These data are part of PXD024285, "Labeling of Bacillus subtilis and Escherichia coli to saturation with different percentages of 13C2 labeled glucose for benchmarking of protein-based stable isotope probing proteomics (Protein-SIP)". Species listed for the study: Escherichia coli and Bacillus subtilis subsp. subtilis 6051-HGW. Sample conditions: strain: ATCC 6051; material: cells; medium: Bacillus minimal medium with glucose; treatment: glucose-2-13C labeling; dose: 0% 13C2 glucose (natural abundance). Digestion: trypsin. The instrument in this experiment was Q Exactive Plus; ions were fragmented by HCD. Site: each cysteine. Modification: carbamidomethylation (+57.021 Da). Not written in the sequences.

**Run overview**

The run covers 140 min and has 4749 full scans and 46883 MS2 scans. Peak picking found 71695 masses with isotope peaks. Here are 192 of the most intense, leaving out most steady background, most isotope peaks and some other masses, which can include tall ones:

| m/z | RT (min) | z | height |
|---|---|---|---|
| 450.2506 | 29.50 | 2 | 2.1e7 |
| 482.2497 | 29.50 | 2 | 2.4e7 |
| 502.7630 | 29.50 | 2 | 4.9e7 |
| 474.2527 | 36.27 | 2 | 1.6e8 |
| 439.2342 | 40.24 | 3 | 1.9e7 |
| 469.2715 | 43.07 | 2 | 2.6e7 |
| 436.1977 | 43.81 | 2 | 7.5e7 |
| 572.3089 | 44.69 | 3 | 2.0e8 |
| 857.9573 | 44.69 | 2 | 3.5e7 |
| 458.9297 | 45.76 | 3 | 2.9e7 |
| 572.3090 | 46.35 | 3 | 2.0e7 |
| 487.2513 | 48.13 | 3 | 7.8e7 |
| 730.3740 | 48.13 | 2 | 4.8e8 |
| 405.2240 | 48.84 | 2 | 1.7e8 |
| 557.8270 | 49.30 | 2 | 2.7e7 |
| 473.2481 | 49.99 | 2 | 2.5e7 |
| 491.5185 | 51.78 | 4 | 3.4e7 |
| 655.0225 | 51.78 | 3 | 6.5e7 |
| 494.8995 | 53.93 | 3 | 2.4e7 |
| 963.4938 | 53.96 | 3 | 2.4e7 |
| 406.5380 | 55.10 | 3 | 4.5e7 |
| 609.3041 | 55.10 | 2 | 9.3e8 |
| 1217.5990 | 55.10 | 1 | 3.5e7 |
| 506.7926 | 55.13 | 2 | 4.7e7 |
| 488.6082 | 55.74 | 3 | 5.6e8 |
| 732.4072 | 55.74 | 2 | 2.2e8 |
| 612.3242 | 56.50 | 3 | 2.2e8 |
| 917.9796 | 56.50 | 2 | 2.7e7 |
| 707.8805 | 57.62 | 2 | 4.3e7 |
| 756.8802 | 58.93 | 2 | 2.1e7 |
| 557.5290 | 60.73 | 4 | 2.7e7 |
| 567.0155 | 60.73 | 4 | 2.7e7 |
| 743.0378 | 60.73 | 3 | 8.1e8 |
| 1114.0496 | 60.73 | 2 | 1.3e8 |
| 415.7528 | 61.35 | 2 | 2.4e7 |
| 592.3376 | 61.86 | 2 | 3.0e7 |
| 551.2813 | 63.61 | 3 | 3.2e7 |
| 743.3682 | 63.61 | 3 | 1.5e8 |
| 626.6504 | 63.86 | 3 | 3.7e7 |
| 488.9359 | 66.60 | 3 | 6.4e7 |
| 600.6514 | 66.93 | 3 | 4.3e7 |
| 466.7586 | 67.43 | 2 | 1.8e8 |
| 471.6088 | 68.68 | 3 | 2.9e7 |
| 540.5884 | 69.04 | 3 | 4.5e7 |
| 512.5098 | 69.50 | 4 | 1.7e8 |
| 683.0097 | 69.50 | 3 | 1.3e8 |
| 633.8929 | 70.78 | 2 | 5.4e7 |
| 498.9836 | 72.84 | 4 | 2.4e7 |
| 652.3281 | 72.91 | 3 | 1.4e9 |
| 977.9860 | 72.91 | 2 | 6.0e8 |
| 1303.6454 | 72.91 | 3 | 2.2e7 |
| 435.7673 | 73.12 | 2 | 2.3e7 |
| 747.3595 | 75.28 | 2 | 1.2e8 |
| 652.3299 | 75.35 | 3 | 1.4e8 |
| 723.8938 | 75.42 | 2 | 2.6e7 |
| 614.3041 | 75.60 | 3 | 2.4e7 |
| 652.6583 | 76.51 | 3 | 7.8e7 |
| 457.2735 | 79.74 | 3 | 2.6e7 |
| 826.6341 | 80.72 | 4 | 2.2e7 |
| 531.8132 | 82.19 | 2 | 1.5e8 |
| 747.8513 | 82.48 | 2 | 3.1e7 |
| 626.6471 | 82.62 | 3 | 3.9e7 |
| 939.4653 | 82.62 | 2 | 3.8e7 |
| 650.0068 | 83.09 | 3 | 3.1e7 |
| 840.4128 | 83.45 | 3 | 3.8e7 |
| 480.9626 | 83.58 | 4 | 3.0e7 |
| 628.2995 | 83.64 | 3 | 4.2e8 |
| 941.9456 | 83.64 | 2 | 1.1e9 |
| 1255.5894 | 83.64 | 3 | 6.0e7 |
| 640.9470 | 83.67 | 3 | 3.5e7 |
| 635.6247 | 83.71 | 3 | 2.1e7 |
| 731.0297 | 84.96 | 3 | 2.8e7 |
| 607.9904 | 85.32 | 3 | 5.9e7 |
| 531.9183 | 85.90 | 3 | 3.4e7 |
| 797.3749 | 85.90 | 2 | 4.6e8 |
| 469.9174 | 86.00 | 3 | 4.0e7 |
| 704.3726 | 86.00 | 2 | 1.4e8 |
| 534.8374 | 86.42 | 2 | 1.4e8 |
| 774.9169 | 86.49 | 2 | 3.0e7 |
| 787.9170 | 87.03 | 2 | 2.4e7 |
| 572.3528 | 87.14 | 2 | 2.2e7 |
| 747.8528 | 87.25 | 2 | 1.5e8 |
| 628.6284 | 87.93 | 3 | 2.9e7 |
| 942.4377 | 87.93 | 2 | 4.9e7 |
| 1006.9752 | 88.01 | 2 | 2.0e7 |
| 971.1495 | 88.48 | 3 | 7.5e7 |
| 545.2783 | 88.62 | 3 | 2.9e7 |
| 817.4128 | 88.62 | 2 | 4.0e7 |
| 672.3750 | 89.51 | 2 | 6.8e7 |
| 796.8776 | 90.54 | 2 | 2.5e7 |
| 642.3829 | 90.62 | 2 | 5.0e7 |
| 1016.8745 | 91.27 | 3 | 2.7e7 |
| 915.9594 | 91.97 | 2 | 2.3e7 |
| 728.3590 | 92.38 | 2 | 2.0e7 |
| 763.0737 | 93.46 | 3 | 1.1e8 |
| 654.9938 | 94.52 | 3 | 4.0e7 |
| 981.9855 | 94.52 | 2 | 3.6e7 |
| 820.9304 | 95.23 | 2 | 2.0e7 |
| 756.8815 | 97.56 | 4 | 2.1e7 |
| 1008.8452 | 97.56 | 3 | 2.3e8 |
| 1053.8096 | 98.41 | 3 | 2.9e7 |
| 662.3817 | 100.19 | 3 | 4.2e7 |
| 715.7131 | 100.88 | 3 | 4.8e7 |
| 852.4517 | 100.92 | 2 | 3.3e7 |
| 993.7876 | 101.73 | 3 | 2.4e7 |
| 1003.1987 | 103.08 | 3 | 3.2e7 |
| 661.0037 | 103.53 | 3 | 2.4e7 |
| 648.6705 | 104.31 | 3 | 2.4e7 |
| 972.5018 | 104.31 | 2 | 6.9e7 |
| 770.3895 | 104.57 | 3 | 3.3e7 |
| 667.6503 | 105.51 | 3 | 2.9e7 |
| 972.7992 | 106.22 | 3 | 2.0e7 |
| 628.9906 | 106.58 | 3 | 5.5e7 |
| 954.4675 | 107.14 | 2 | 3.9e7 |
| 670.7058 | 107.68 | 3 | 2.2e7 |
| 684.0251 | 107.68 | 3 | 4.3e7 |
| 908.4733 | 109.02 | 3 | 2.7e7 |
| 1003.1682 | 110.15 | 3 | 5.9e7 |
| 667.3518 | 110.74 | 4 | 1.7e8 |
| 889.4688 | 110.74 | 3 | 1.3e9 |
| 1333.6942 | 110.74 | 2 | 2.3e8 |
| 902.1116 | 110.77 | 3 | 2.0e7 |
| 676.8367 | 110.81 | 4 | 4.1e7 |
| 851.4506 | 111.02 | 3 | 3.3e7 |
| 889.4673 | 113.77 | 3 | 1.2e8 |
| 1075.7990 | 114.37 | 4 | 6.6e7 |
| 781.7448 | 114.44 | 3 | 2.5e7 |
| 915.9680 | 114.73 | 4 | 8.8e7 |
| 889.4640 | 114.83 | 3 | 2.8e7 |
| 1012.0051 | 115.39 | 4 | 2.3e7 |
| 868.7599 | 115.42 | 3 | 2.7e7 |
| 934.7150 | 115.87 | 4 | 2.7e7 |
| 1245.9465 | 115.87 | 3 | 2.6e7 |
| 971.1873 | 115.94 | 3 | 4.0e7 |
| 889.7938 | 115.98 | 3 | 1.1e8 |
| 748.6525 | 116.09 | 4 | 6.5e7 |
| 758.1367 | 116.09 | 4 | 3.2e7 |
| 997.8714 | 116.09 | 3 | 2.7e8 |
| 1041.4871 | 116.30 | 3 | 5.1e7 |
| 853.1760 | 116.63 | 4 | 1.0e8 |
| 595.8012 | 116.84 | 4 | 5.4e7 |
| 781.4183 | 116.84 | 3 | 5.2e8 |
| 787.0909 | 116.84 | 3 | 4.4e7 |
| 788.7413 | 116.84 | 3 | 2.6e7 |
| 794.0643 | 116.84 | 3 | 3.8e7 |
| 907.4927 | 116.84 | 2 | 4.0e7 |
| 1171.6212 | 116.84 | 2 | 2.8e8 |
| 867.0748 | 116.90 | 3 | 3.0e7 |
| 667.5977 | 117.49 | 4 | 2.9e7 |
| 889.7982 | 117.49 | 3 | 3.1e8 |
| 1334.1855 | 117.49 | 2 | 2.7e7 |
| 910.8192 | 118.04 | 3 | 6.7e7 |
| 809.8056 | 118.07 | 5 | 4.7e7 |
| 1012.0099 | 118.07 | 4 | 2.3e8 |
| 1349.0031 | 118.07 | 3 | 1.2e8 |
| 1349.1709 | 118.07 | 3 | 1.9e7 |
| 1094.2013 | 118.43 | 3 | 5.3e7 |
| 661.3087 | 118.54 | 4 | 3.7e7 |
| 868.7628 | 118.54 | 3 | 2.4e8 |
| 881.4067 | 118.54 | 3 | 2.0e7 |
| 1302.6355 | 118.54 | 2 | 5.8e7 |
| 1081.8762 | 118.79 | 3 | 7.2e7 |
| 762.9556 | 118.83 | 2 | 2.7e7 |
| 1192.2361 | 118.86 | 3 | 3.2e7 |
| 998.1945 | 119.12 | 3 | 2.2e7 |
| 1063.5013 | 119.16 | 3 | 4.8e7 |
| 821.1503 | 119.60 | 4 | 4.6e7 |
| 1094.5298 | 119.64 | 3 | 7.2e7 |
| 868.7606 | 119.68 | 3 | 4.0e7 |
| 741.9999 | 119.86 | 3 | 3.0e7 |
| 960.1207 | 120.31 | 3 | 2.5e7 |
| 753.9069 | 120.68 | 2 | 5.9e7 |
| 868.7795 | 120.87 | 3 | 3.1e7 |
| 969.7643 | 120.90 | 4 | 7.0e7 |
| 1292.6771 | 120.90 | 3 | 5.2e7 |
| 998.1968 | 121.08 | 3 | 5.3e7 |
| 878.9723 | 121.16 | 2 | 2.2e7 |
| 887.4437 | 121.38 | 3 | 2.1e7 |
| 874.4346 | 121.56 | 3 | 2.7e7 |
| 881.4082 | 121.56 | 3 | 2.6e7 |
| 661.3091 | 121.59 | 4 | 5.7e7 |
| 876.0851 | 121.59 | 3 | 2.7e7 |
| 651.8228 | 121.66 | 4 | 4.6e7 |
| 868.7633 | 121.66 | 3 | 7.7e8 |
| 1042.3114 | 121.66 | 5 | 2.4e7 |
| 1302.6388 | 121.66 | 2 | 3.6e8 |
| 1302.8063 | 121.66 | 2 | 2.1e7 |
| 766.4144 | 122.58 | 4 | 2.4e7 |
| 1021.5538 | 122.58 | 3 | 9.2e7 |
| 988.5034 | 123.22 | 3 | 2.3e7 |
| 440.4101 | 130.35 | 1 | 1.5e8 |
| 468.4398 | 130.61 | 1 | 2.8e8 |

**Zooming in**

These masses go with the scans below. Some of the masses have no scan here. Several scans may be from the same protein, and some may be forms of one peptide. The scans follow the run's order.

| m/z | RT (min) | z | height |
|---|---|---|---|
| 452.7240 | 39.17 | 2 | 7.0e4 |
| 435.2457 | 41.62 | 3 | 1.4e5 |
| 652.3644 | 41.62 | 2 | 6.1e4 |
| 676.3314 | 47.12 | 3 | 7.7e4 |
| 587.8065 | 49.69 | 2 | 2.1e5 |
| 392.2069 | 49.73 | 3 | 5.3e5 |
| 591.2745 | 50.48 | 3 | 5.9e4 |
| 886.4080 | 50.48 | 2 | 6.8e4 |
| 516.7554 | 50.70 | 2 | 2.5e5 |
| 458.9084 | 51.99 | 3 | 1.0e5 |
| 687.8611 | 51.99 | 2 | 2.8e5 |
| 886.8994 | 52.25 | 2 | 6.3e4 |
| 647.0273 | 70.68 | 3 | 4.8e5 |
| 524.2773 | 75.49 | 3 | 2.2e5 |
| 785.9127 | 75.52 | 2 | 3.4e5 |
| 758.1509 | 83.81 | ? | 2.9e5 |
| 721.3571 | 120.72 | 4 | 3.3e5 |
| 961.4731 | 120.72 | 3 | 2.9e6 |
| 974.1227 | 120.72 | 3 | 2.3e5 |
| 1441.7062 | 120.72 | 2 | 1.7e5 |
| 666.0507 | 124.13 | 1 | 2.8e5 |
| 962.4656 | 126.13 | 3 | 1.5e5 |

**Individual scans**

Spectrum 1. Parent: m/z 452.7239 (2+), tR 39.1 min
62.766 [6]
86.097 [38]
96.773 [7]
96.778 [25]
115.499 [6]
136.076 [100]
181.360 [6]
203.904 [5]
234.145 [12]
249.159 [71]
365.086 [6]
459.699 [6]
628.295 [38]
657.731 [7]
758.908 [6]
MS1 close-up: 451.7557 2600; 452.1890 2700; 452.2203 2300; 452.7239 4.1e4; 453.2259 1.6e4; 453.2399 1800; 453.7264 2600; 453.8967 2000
Call: YIGSSYSK
Confidence: highly likely, 90%
From: Flagellar hook-associated protein 3 (flgL, P96501)
Ion assignments:
- imm. L/I, 86.097
- imm. Y, 136.076
- y2, 234.145
- a2, 249.159
- y6, 628.295

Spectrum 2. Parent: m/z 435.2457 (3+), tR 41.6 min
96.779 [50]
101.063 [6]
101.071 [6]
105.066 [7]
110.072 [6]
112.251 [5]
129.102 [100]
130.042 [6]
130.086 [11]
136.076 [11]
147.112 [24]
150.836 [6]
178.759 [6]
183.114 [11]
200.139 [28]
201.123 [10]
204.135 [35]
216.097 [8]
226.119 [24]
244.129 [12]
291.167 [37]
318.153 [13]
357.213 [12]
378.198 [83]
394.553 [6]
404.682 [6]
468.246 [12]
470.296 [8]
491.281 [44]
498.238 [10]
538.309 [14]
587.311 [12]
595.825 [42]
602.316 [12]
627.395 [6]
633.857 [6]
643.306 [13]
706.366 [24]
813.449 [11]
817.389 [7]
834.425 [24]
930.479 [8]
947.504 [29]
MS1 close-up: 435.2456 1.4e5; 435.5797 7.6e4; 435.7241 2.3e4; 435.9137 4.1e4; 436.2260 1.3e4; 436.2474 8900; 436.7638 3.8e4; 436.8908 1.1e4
Call: LDKLQSQISSGK
Confidence: almost certain, 99%
From: Flagellar hook-associated protein 3 (flgL, P96501)
Ion assignments:
- imm. Q, 101.071
- y1-H2O, 129.102
- y1-NH3, 130.086
- y1, 147.112
- a2, 201.123
- y2, 204.135
- QS internal, 216.097
- DK internal, 244.129
- y3, 291.167
- b3, 357.213
- y4, 378.198
- b4, 470.296
- y5, 491.281
- y10(2+), 538.309
- y11-NH3(2+), 587.311
- y11(2+), 595.825
- y6-NH3, 602.316
- y7, 706.366
- b7, 813.449
- y8-NH3, 817.389
- y8, 834.425
- y9-NH3, 930.479
- y9, 947.504

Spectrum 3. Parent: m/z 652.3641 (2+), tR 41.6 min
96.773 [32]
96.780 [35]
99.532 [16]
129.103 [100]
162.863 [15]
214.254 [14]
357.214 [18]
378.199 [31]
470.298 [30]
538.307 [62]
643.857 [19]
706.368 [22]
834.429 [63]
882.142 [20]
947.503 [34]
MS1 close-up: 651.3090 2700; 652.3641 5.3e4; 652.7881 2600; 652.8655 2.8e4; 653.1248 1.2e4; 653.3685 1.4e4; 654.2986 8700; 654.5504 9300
The same neutral mass as scan 2, in a different charge state and at about the same time. Shared peaks include that scan's b3, b4, y4, y7, y8, y9 and y10(2+).
Call: LDKLQSQISSGK
Confidence: highly likely, 90%
From: Flagellar hook-associated protein 3 (flgL, P96501)
Ion assignments:
- y1-H2O, 129.103
- b3, 357.214
- y4, 378.199
- b4, 470.298
- y10(2+), 538.307
- parent-NH3(2+), 643.857
- y7, 706.368
- y8, 834.429
- y9, 947.503

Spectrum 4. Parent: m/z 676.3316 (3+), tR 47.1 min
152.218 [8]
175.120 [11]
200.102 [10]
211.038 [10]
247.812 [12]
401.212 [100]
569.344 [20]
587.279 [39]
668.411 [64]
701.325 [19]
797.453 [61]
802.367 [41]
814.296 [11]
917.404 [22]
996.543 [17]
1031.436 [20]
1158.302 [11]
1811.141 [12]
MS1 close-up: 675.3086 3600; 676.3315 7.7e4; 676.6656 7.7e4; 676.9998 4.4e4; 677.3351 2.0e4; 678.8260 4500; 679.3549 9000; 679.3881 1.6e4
Call: VRELAVEAQNDTNGEPER
Confidence: almost certain, 99%
From: Flagellar hook-associated protein 3 (flgL, P96501)
Ion assignments:
- y1, 175.120
- AQ internal, 200.102
- y3, 401.212
- b5, 569.344
- y5, 587.279
- b6, 668.411
- y6, 701.325
- b7, 797.453
- y7, 802.367
- y8, 917.404
- b9, 996.543
- y9, 1031.436

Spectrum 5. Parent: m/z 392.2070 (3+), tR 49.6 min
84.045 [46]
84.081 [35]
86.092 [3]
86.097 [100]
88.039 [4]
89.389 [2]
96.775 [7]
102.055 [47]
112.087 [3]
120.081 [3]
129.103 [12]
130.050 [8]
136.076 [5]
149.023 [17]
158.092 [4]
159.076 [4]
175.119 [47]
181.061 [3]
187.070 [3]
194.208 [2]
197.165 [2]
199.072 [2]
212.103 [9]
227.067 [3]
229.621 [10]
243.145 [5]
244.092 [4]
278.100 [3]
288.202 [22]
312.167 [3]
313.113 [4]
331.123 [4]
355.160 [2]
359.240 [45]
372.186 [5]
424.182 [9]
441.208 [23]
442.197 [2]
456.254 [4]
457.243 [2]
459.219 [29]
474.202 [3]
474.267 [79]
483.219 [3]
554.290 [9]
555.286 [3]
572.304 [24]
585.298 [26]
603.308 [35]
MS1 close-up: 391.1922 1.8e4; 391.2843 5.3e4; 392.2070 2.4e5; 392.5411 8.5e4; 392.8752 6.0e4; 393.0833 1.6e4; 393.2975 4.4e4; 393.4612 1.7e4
Call: KNESLEDALR
Confidence: almost certain, 99%
From: Small ribosomal subunit protein bS21 (rpsU, P21478)
Ion assignments:
- imm. E-H2O, 84.045
- imm. K-NH3, 84.081
- imm. L/I, 86.097
- imm. D, 88.039
- imm. E, 102.055
- imm. R-NH3, 112.087
- y1-NH3, 158.092
- DA-CO internal, 159.076
- y1, 175.119
- DA internal, 187.070
- b2, 243.145
- NE internal, 244.092
- y2, 288.202
- NES-H2O internal, 313.113
- NES internal, 331.123
- b3-NH3, 355.160
- y3, 359.240
- b3, 372.186
- b4-H2O, 441.208
- b4-NH3, 442.197
- y4-H2O, 456.254
- y4-NH3, 457.243
- b4, 459.219
- y4, 474.267
- b5-H2O, 554.290
- b5, 572.304
- y5-H2O, 585.298
- y5, 603.308

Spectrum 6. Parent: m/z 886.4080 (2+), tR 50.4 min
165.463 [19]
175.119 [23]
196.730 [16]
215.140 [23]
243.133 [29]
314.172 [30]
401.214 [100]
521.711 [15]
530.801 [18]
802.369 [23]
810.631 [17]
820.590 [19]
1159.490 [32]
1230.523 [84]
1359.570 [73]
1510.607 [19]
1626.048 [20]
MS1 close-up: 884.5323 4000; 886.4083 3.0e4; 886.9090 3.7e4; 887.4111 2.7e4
Compared with scan 4, the neutral mass is about 255.17 Da lighter. Shared peaks include scan 4's y1, y3 and y7. Moved by the same mass: that scan's b5 to 314.172 (b3 here).
Call: ELAVEAQNDTNGEPER
Confidence: almost certain, 99%
From: Flagellar hook-associated protein 3 (flgL, P96501)
Ion assignments:
- y1, 175.119
- a2, 215.140
- b2, 243.133
- b3, 314.172
- y3, 401.214
- y7, 802.369
- y10, 1159.490
- y11, 1230.523
- y12, 1359.570

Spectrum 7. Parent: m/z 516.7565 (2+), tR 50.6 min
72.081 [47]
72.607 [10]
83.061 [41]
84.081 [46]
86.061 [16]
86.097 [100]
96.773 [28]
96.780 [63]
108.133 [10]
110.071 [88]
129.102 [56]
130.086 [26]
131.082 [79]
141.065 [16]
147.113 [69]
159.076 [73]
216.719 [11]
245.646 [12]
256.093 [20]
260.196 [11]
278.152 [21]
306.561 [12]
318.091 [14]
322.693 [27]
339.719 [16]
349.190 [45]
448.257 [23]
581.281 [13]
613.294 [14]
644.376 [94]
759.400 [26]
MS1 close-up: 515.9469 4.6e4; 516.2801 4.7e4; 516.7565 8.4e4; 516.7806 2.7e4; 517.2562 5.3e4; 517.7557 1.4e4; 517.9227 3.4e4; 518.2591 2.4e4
Call: ASDDPVVAMK
Confidence: almost certain, 99%
From: Flagellar hook-associated protein 3 (flgL, P96501)
Ion assignments:
- imm. V, 72.081
- imm. K-NH3, 84.081
- y1-H2O, 129.102
- y1-NH3, 130.086
- a2, 131.082
- b2-H2O, 141.065
- y1, 147.113
- b2, 159.076
- b3-H2O, 256.093
- y2, 278.152
- SDD internal, 318.091
- y6(2+), 322.693
- y3, 349.190
- y4, 448.257
- y6, 644.376
- y7, 759.400

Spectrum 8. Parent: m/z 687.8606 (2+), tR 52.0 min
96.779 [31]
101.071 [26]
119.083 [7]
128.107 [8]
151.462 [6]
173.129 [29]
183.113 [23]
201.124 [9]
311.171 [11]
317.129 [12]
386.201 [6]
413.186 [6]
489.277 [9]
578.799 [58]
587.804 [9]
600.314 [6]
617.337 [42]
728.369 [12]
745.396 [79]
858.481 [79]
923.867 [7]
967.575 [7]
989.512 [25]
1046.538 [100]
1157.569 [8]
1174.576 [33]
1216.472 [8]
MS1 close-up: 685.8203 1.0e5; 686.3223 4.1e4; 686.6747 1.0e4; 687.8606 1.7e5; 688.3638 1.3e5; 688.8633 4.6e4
Call: VTQGMIQQNSLR
Confidence: almost certain, 99%
From: Flagellar hook-associated protein 3 (flgL, P96501)
Ion assignments:
- imm. Q, 101.071
- a2, 173.129
- b2-H2O, 183.113
- b2, 201.124
- b3-H2O, 311.171
- QGM internal, 317.129
- b4, 386.201
- y4, 489.277
- y10-H2O(2+), 578.799
- y10(2+), 587.804
- y5-NH3, 600.314
- y5, 617.337
- y6-NH3, 728.369
- y6, 745.396
- y7, 858.481
- y8, 989.512
- y9, 1046.538
- y10-NH3, 1157.569

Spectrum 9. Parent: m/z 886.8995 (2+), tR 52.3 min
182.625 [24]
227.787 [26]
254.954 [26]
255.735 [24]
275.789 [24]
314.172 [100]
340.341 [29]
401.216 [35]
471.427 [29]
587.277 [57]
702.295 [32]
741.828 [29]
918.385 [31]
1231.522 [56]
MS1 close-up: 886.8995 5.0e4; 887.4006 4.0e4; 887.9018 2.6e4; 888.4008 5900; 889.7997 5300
Compared with scan 6, the neutral mass is about 0.98 Da heavier. Shared peaks include that scan's b3 and y3. Shifted by that mass: scan 6's y11 to 1231.522.
Call: ELAVEAQNDTN[+0.9840]GEPER
Confidence: highly likely, 90%
From: Flagellar hook-associated protein 3 (flgL, P96501)
Ion assignments:
- b3, 314.172
- y3, 401.216
- y5, 587.277
- y8, 918.385
- y11, 1231.522

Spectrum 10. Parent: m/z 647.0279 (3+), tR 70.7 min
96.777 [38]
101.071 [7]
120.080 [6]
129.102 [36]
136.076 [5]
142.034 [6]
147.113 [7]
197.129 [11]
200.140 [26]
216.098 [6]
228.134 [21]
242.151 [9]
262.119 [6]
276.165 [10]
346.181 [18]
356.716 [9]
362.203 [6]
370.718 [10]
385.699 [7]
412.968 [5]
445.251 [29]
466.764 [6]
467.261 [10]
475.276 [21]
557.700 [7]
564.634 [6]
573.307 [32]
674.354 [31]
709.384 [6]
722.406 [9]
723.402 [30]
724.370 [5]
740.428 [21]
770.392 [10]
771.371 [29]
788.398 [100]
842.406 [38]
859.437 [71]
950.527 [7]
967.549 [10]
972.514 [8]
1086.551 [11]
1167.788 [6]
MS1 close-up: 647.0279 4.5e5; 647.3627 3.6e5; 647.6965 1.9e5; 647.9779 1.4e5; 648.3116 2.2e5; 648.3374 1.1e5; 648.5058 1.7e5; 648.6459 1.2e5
Call: QLKEQLLNIANTQVNGR
Confidence: almost certain, 99%
From: Flagellar hook-associated protein 3 (flgL, P96501)
Ion assignments:
- a1, 101.071
- LN-CO internal, 200.140
- NT internal, 216.098
- LN internal, 228.134
- b2, 242.151
- y3, 346.181
- b6-NH3(2+), 362.203
- b6(2+), 370.718
- y7-H2O(2+), 385.699
- y4, 445.251
- b8-H2O(2+), 475.276
- y5, 573.307
- y6, 674.354
- b6-H2O, 722.406
- b6-NH3, 723.402
- b6, 740.428
- y7-H2O, 770.392
- y7-NH3, 771.371
- y7, 788.398
- y8-NH3, 842.406
- y8, 859.437
- b8-NH3, 950.527
- b8, 967.549
- y9, 972.514
- y10, 1086.551

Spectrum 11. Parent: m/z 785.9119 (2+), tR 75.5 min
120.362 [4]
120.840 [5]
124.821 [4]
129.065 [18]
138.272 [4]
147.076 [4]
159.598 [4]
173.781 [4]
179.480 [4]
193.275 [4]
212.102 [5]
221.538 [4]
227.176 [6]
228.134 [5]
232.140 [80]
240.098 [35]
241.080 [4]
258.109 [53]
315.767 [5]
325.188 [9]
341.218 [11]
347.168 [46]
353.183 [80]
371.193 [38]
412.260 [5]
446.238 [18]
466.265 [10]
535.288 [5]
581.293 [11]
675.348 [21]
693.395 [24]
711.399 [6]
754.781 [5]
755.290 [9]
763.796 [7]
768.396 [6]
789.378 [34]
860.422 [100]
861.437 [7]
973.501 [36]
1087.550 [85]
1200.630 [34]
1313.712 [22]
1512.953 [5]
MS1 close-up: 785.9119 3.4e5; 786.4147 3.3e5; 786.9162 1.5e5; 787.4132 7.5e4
Call: EQLLNIANTQVN[+0.9840]GR
Confidence: almost certain, 99%
From: Flagellar hook-associated protein 3 (flgL, P96501)
Ion assignments:
- LL internal, 227.176
- LN internal, 228.134
- y2, 232.140
- b2-H2O, 240.098
- b2-NH3, 241.080
- b2, 258.109
- LLN internal, 341.218
- y3, 347.168
- b3-H2O, 353.183
- b3, 371.193
- y4, 446.238
- b4-H2O, 466.265
- b5-NH3, 581.293
- y6, 675.348
- b6-H2O, 693.395
- b6, 711.399
- y7, 789.378
- y8, 860.422
- y9, 973.501
- y10, 1087.550
- y11, 1200.630
- y12, 1313.712

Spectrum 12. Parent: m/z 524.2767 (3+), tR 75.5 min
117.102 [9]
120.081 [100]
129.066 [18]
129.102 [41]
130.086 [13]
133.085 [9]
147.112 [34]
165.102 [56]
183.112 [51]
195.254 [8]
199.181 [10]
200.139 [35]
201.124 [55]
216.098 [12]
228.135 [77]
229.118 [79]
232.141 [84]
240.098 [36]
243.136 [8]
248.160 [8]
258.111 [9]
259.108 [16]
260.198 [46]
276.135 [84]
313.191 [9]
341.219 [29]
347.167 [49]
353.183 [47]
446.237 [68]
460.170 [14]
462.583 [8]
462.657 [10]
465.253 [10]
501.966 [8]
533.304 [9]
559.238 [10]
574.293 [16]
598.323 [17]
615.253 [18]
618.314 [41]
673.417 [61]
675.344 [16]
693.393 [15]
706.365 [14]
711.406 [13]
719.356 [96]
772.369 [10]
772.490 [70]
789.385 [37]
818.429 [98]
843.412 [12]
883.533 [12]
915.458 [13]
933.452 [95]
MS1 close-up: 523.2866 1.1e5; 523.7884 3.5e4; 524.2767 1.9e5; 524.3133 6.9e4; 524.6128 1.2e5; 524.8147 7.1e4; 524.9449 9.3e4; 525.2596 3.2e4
Same neutral mass as scan 11, in a different charge state and at about the same time. The peaks in common include scan 11's b2, b6, y2, y3, y4, y6 and y7.
Call: EQLLNIANTQVN[+0.9840]GR
Confidence: almost certain, 99%
From: Flagellar hook-associated protein 3 (flgL, P96501)
Ion assignments:
- y2, 232.141
- b2-H2O, 240.098
- b2, 258.111
- LLN internal, 341.219
- y3, 347.167
- b3-H2O, 353.183
- y4, 446.237
- y5, 574.293
- b5, 598.323
- y6, 675.344
- b6-H2O, 693.393
- b6, 711.406
- y7-NH3, 772.369
- y7, 789.385
- y8-NH3, 843.412

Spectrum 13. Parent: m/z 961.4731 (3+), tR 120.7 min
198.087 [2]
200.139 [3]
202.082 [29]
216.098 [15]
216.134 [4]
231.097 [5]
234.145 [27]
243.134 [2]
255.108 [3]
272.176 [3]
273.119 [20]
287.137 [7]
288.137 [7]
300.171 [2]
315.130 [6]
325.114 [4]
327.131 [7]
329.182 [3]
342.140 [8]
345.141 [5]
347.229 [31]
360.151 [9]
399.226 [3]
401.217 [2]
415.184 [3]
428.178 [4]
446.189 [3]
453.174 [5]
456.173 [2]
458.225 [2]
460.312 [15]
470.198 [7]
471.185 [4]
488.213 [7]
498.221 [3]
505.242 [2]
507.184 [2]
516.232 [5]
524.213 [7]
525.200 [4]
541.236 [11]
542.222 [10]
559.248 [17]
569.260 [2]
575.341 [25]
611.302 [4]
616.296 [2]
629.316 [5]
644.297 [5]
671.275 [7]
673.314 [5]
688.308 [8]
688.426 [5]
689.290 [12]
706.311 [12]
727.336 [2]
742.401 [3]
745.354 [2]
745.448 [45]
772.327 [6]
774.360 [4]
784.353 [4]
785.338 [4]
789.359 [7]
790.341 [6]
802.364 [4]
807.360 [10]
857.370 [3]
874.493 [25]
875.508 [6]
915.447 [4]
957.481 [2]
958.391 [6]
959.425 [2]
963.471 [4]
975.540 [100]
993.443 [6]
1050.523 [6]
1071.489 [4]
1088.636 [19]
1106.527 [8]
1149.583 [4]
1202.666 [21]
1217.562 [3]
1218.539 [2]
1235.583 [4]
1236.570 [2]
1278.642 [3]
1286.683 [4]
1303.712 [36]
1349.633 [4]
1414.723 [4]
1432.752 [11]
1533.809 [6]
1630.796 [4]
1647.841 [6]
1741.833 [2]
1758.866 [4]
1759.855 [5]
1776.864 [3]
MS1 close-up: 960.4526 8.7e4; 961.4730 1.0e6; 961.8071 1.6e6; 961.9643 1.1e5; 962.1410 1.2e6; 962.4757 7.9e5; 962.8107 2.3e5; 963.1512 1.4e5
Call: SNASQAFTWLENTETNITEGIDILSK
Confidence: almost certain, 99%
From: Flagellar hook-associated protein 3 (flgL, P96501)
Ion assignments:
- SQ-H2O internal, 198.087
- b2, 202.082
- SQ internal, 216.098
- y2-H2O, 216.134
- TE internal, 231.097
- y2, 234.145
- LE internal, 243.134
- b3-H2O, 255.108
- WL-CO internal, 272.176
- b3, 273.119
- ASQ internal, 287.137
- WL internal, 300.171
- ENT-H2O internal, 327.131
- TNI internal, 329.182
- b4-H2O, 342.140
- ENT internal, 345.141
- y3, 347.229
- b4, 360.151
- GIDI internal, 399.226
- TWL internal, 401.217
- EGID internal, 415.184
- NTET internal, 446.189
- LENT internal, 458.225
- y4, 460.312
- b5-H2O, 470.198
- b5-NH3, 471.185
- b5, 488.213
- b6-H2O, 541.236
- b6-NH3, 542.222
- b6, 559.248
- y5, 575.341
- b7-H2O, 688.308
- y6, 688.426
- b7-NH3, 689.290
- b7, 706.311
- y7, 745.448
- b8-H2O, 789.359
- b8-NH3, 790.341
- b8, 807.360
- y8, 874.493
- y9, 975.540
- b9, 993.443
- b10, 1106.527
- y11, 1202.666
- b11-H2O, 1217.562
- b11-NH3, 1218.539
- b11, 1235.583
- y12-NH3, 1286.683
- y12, 1303.712
- y13, 1432.752
- y14, 1533.809
- y15, 1647.841
- y16-H2O, 1758.866
- y16-NH3, 1759.855

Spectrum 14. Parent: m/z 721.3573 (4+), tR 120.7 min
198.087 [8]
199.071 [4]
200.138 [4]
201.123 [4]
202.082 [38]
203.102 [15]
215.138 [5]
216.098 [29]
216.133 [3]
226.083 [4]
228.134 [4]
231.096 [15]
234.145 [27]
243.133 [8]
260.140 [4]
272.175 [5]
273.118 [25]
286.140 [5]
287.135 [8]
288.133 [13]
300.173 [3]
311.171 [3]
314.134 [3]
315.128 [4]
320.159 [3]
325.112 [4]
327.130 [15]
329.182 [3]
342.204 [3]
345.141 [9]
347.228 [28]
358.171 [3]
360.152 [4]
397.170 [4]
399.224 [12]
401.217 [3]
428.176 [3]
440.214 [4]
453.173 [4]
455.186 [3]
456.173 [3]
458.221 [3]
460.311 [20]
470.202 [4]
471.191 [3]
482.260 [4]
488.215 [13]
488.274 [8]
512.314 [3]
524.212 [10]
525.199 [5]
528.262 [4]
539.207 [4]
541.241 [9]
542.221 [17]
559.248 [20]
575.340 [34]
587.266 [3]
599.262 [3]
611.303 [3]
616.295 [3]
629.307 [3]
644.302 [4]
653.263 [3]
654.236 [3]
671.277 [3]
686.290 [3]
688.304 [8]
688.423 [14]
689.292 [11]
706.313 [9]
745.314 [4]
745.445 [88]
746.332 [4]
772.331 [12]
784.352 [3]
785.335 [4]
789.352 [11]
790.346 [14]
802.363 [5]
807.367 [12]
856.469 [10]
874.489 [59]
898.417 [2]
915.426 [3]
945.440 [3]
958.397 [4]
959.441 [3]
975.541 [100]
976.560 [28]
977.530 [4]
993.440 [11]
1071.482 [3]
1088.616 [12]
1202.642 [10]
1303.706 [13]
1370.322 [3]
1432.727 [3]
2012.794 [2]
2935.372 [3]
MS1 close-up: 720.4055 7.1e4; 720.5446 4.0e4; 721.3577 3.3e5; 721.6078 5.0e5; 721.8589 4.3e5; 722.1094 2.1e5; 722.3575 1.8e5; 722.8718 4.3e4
The same neutral mass as scan 13, in a different charge state and at about the same time. Shared peaks include that scan's y5, y6, y7, y8, y9, y11, y12 and y13.
Call: SNASQAFTWLENTETNITEGIDILSK
Confidence: almost certain, 99%
From: Flagellar hook-associated protein 3 (flgL, P96501)
Ion assignments:
- SQ-H2O internal, 198.087
- NI-CO internal, 200.138
- LS internal, 201.123
- b2, 202.082
- TE-CO internal, 203.102
- IT internal, 215.138
- SQ internal, 216.098
- y2-H2O, 216.133
- NI internal, 228.134
- TE internal, 231.096
- y2, 234.145
- LE internal, 243.133
- TW-CO internal, 260.140
- WL-CO internal, 272.175
- b3, 273.118
- GID internal, 286.140
- ASQ internal, 287.135
- TW internal, 288.133
- WL internal, 300.173
- TNI-H2O internal, 311.171
- AFT internal, 320.159
- ENT-H2O internal, 327.130
- TNI internal, 329.182
- IDI internal, 342.204
- ENT internal, 345.141
- y3, 347.228
- ASQA internal, 358.171
- b4, 360.152
- GIDI internal, 399.224
- TWL internal, 401.217
- y4, 460.311
- b5-H2O, 470.202
- b5-NH3, 471.191
- b5, 488.215
- y9(2+), 488.274
- b6-H2O, 541.241
- b6-NH3, 542.221
- b6, 559.248
- y5, 575.340
- b7-H2O, 688.304
- y6, 688.423
- b7-NH3, 689.292
- b7, 706.313
- y7, 745.445
- b8-H2O, 789.352
- b8-NH3, 790.346
- b8, 807.367
- y8-H2O, 856.469
- y8, 874.489
- y9, 975.541
- b9, 993.440
- y10, 1088.616
- y11, 1202.642
- y12, 1303.706
- y13, 1432.727

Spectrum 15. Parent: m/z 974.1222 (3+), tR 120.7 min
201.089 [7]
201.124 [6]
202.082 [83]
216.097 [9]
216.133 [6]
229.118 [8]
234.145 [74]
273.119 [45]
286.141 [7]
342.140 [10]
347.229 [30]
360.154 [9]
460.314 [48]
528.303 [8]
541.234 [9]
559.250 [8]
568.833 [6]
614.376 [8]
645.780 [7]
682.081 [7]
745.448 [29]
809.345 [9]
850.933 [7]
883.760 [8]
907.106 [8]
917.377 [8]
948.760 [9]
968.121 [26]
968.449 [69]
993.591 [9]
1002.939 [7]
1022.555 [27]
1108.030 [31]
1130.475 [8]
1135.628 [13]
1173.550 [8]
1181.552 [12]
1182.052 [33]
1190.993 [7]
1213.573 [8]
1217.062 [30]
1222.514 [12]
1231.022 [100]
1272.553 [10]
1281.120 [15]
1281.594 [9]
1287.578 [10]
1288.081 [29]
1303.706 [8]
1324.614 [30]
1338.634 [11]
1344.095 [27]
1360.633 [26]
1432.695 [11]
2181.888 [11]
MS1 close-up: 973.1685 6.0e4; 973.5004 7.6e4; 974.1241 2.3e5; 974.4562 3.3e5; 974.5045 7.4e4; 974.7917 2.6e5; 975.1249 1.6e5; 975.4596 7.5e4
Call: SNASQAFTWLENTETNITEGIDILSK with a calcium ion in place of two protons (+37.947 Da); the site is not settled
Confidence: about even, 40%
Could also be: something unlisted (about even, 60%)
From: Flagellar hook-associated protein 3 (flgL, P96501), if the peptide is right
Ion assignments:
- LS internal, 201.124
- b2, 202.082
- SQ internal, 216.097
- y2-H2O, 216.133
- ID internal, 229.118
- y2, 234.145
- b3, 273.119
- GID internal, 286.141
- b4-H2O, 342.140
- y3, 347.229
- b4, 360.154
- y4, 460.314
- b6-H2O, 541.234
- b6, 559.250
- y7, 745.448
- parent-H2O(3+), 968.121
- parent-NH3(3+), 968.449
- y19(2+), 1108.030
- y20(2+), 1181.552
- y21(2+), 1217.062
- y22(2+), 1281.120
- y12, 1303.706
- y23(2+), 1324.614

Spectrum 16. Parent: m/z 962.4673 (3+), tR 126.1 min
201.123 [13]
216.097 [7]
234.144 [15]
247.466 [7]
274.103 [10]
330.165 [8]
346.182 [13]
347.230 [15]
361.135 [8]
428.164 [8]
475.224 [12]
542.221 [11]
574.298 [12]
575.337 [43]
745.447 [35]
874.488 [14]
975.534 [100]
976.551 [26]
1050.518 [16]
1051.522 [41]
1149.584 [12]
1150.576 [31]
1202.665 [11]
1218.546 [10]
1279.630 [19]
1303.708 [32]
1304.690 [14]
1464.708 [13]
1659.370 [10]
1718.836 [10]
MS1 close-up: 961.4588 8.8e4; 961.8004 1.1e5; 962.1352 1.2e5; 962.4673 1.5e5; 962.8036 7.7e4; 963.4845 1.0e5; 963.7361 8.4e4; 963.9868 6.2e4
Call: SN[+0.9840]ASQAFTWLENTETNITEGIDILSK via the M+2 peak
Confidence: highly likely, 90%
From: Flagellar hook-associated protein 3 (flgL, P96501)
Ion assignments:
- LS internal, 201.123
- SQ internal, 216.097
- y2, 234.144
- b3, 274.103
- y3, 347.230
- b4, 361.135
- b6-H2O, 542.221
- y5, 575.337
- y7, 745.447
- y8, 874.488
- y9, 975.534
- y11, 1202.665
- b11-H2O, 1218.546
- y12, 1303.708

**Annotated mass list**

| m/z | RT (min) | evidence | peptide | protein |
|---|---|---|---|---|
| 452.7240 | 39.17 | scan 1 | YIGSSYSK | flgL |
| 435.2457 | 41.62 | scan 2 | LDKLQSQISSGK | flgL |
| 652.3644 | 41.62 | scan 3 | LDKLQSQISSGK | flgL |
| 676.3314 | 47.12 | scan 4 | VRELAVEAQNDTNGEPER | flgL |
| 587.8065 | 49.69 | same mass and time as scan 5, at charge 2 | KNESLEDALR | rpsU |
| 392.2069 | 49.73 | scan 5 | KNESLEDALR | rpsU |
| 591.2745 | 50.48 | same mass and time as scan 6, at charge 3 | ELAVEAQNDTNGEPER | flgL |
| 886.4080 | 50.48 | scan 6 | ELAVEAQNDTNGEPER | flgL |
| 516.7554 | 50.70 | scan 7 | ASDDPVVAMK | flgL |
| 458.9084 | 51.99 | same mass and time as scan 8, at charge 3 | VTQGMIQQNSLR | flgL |
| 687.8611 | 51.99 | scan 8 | VTQGMIQQNSLR | flgL |
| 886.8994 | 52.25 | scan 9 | ELAVEAQNDTN[+0.9840]GEPER | flgL |
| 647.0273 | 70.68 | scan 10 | QLKEQLLNIANTQVNGR | flgL |
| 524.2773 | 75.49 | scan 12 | EQLLNIANTQVN[+0.9840]GR | flgL |
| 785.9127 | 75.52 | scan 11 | EQLLNIANTQVN[+0.9840]GR | flgL |
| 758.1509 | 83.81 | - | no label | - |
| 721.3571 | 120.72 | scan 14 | SNASQAFTWLENTETNITEGIDILSK | flgL |
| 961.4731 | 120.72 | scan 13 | SNASQAFTWLENTETNITEGIDILSK | flgL |
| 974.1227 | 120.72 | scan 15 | SNASQAFTWLENTETNITEGIDILSK plus a calcium ion in place of two protons (+37.947 Da), site not determined (only a guess) | flgL, if the peptide is right |
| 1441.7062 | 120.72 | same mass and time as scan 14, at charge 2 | SNASQAFTWLENTETNITEGIDILSK | flgL |
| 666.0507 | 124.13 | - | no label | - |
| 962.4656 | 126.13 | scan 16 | SN[+0.9840]ASQAFTWLENTETNITEGIDILSK via the M+2 peak | flgL |

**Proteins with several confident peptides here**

- Scans 1, 2, 3, 4, 6, 7, 8, 9, 10, 11, 12, 13, 14 and 16: 9 peptides of Flagellar hook-associated protein 3 (flgL, P96501). These scans cover residues 3-34, 39-48, 64-107 and 116-132 of its 298 residues. Scan 15 may belong here too.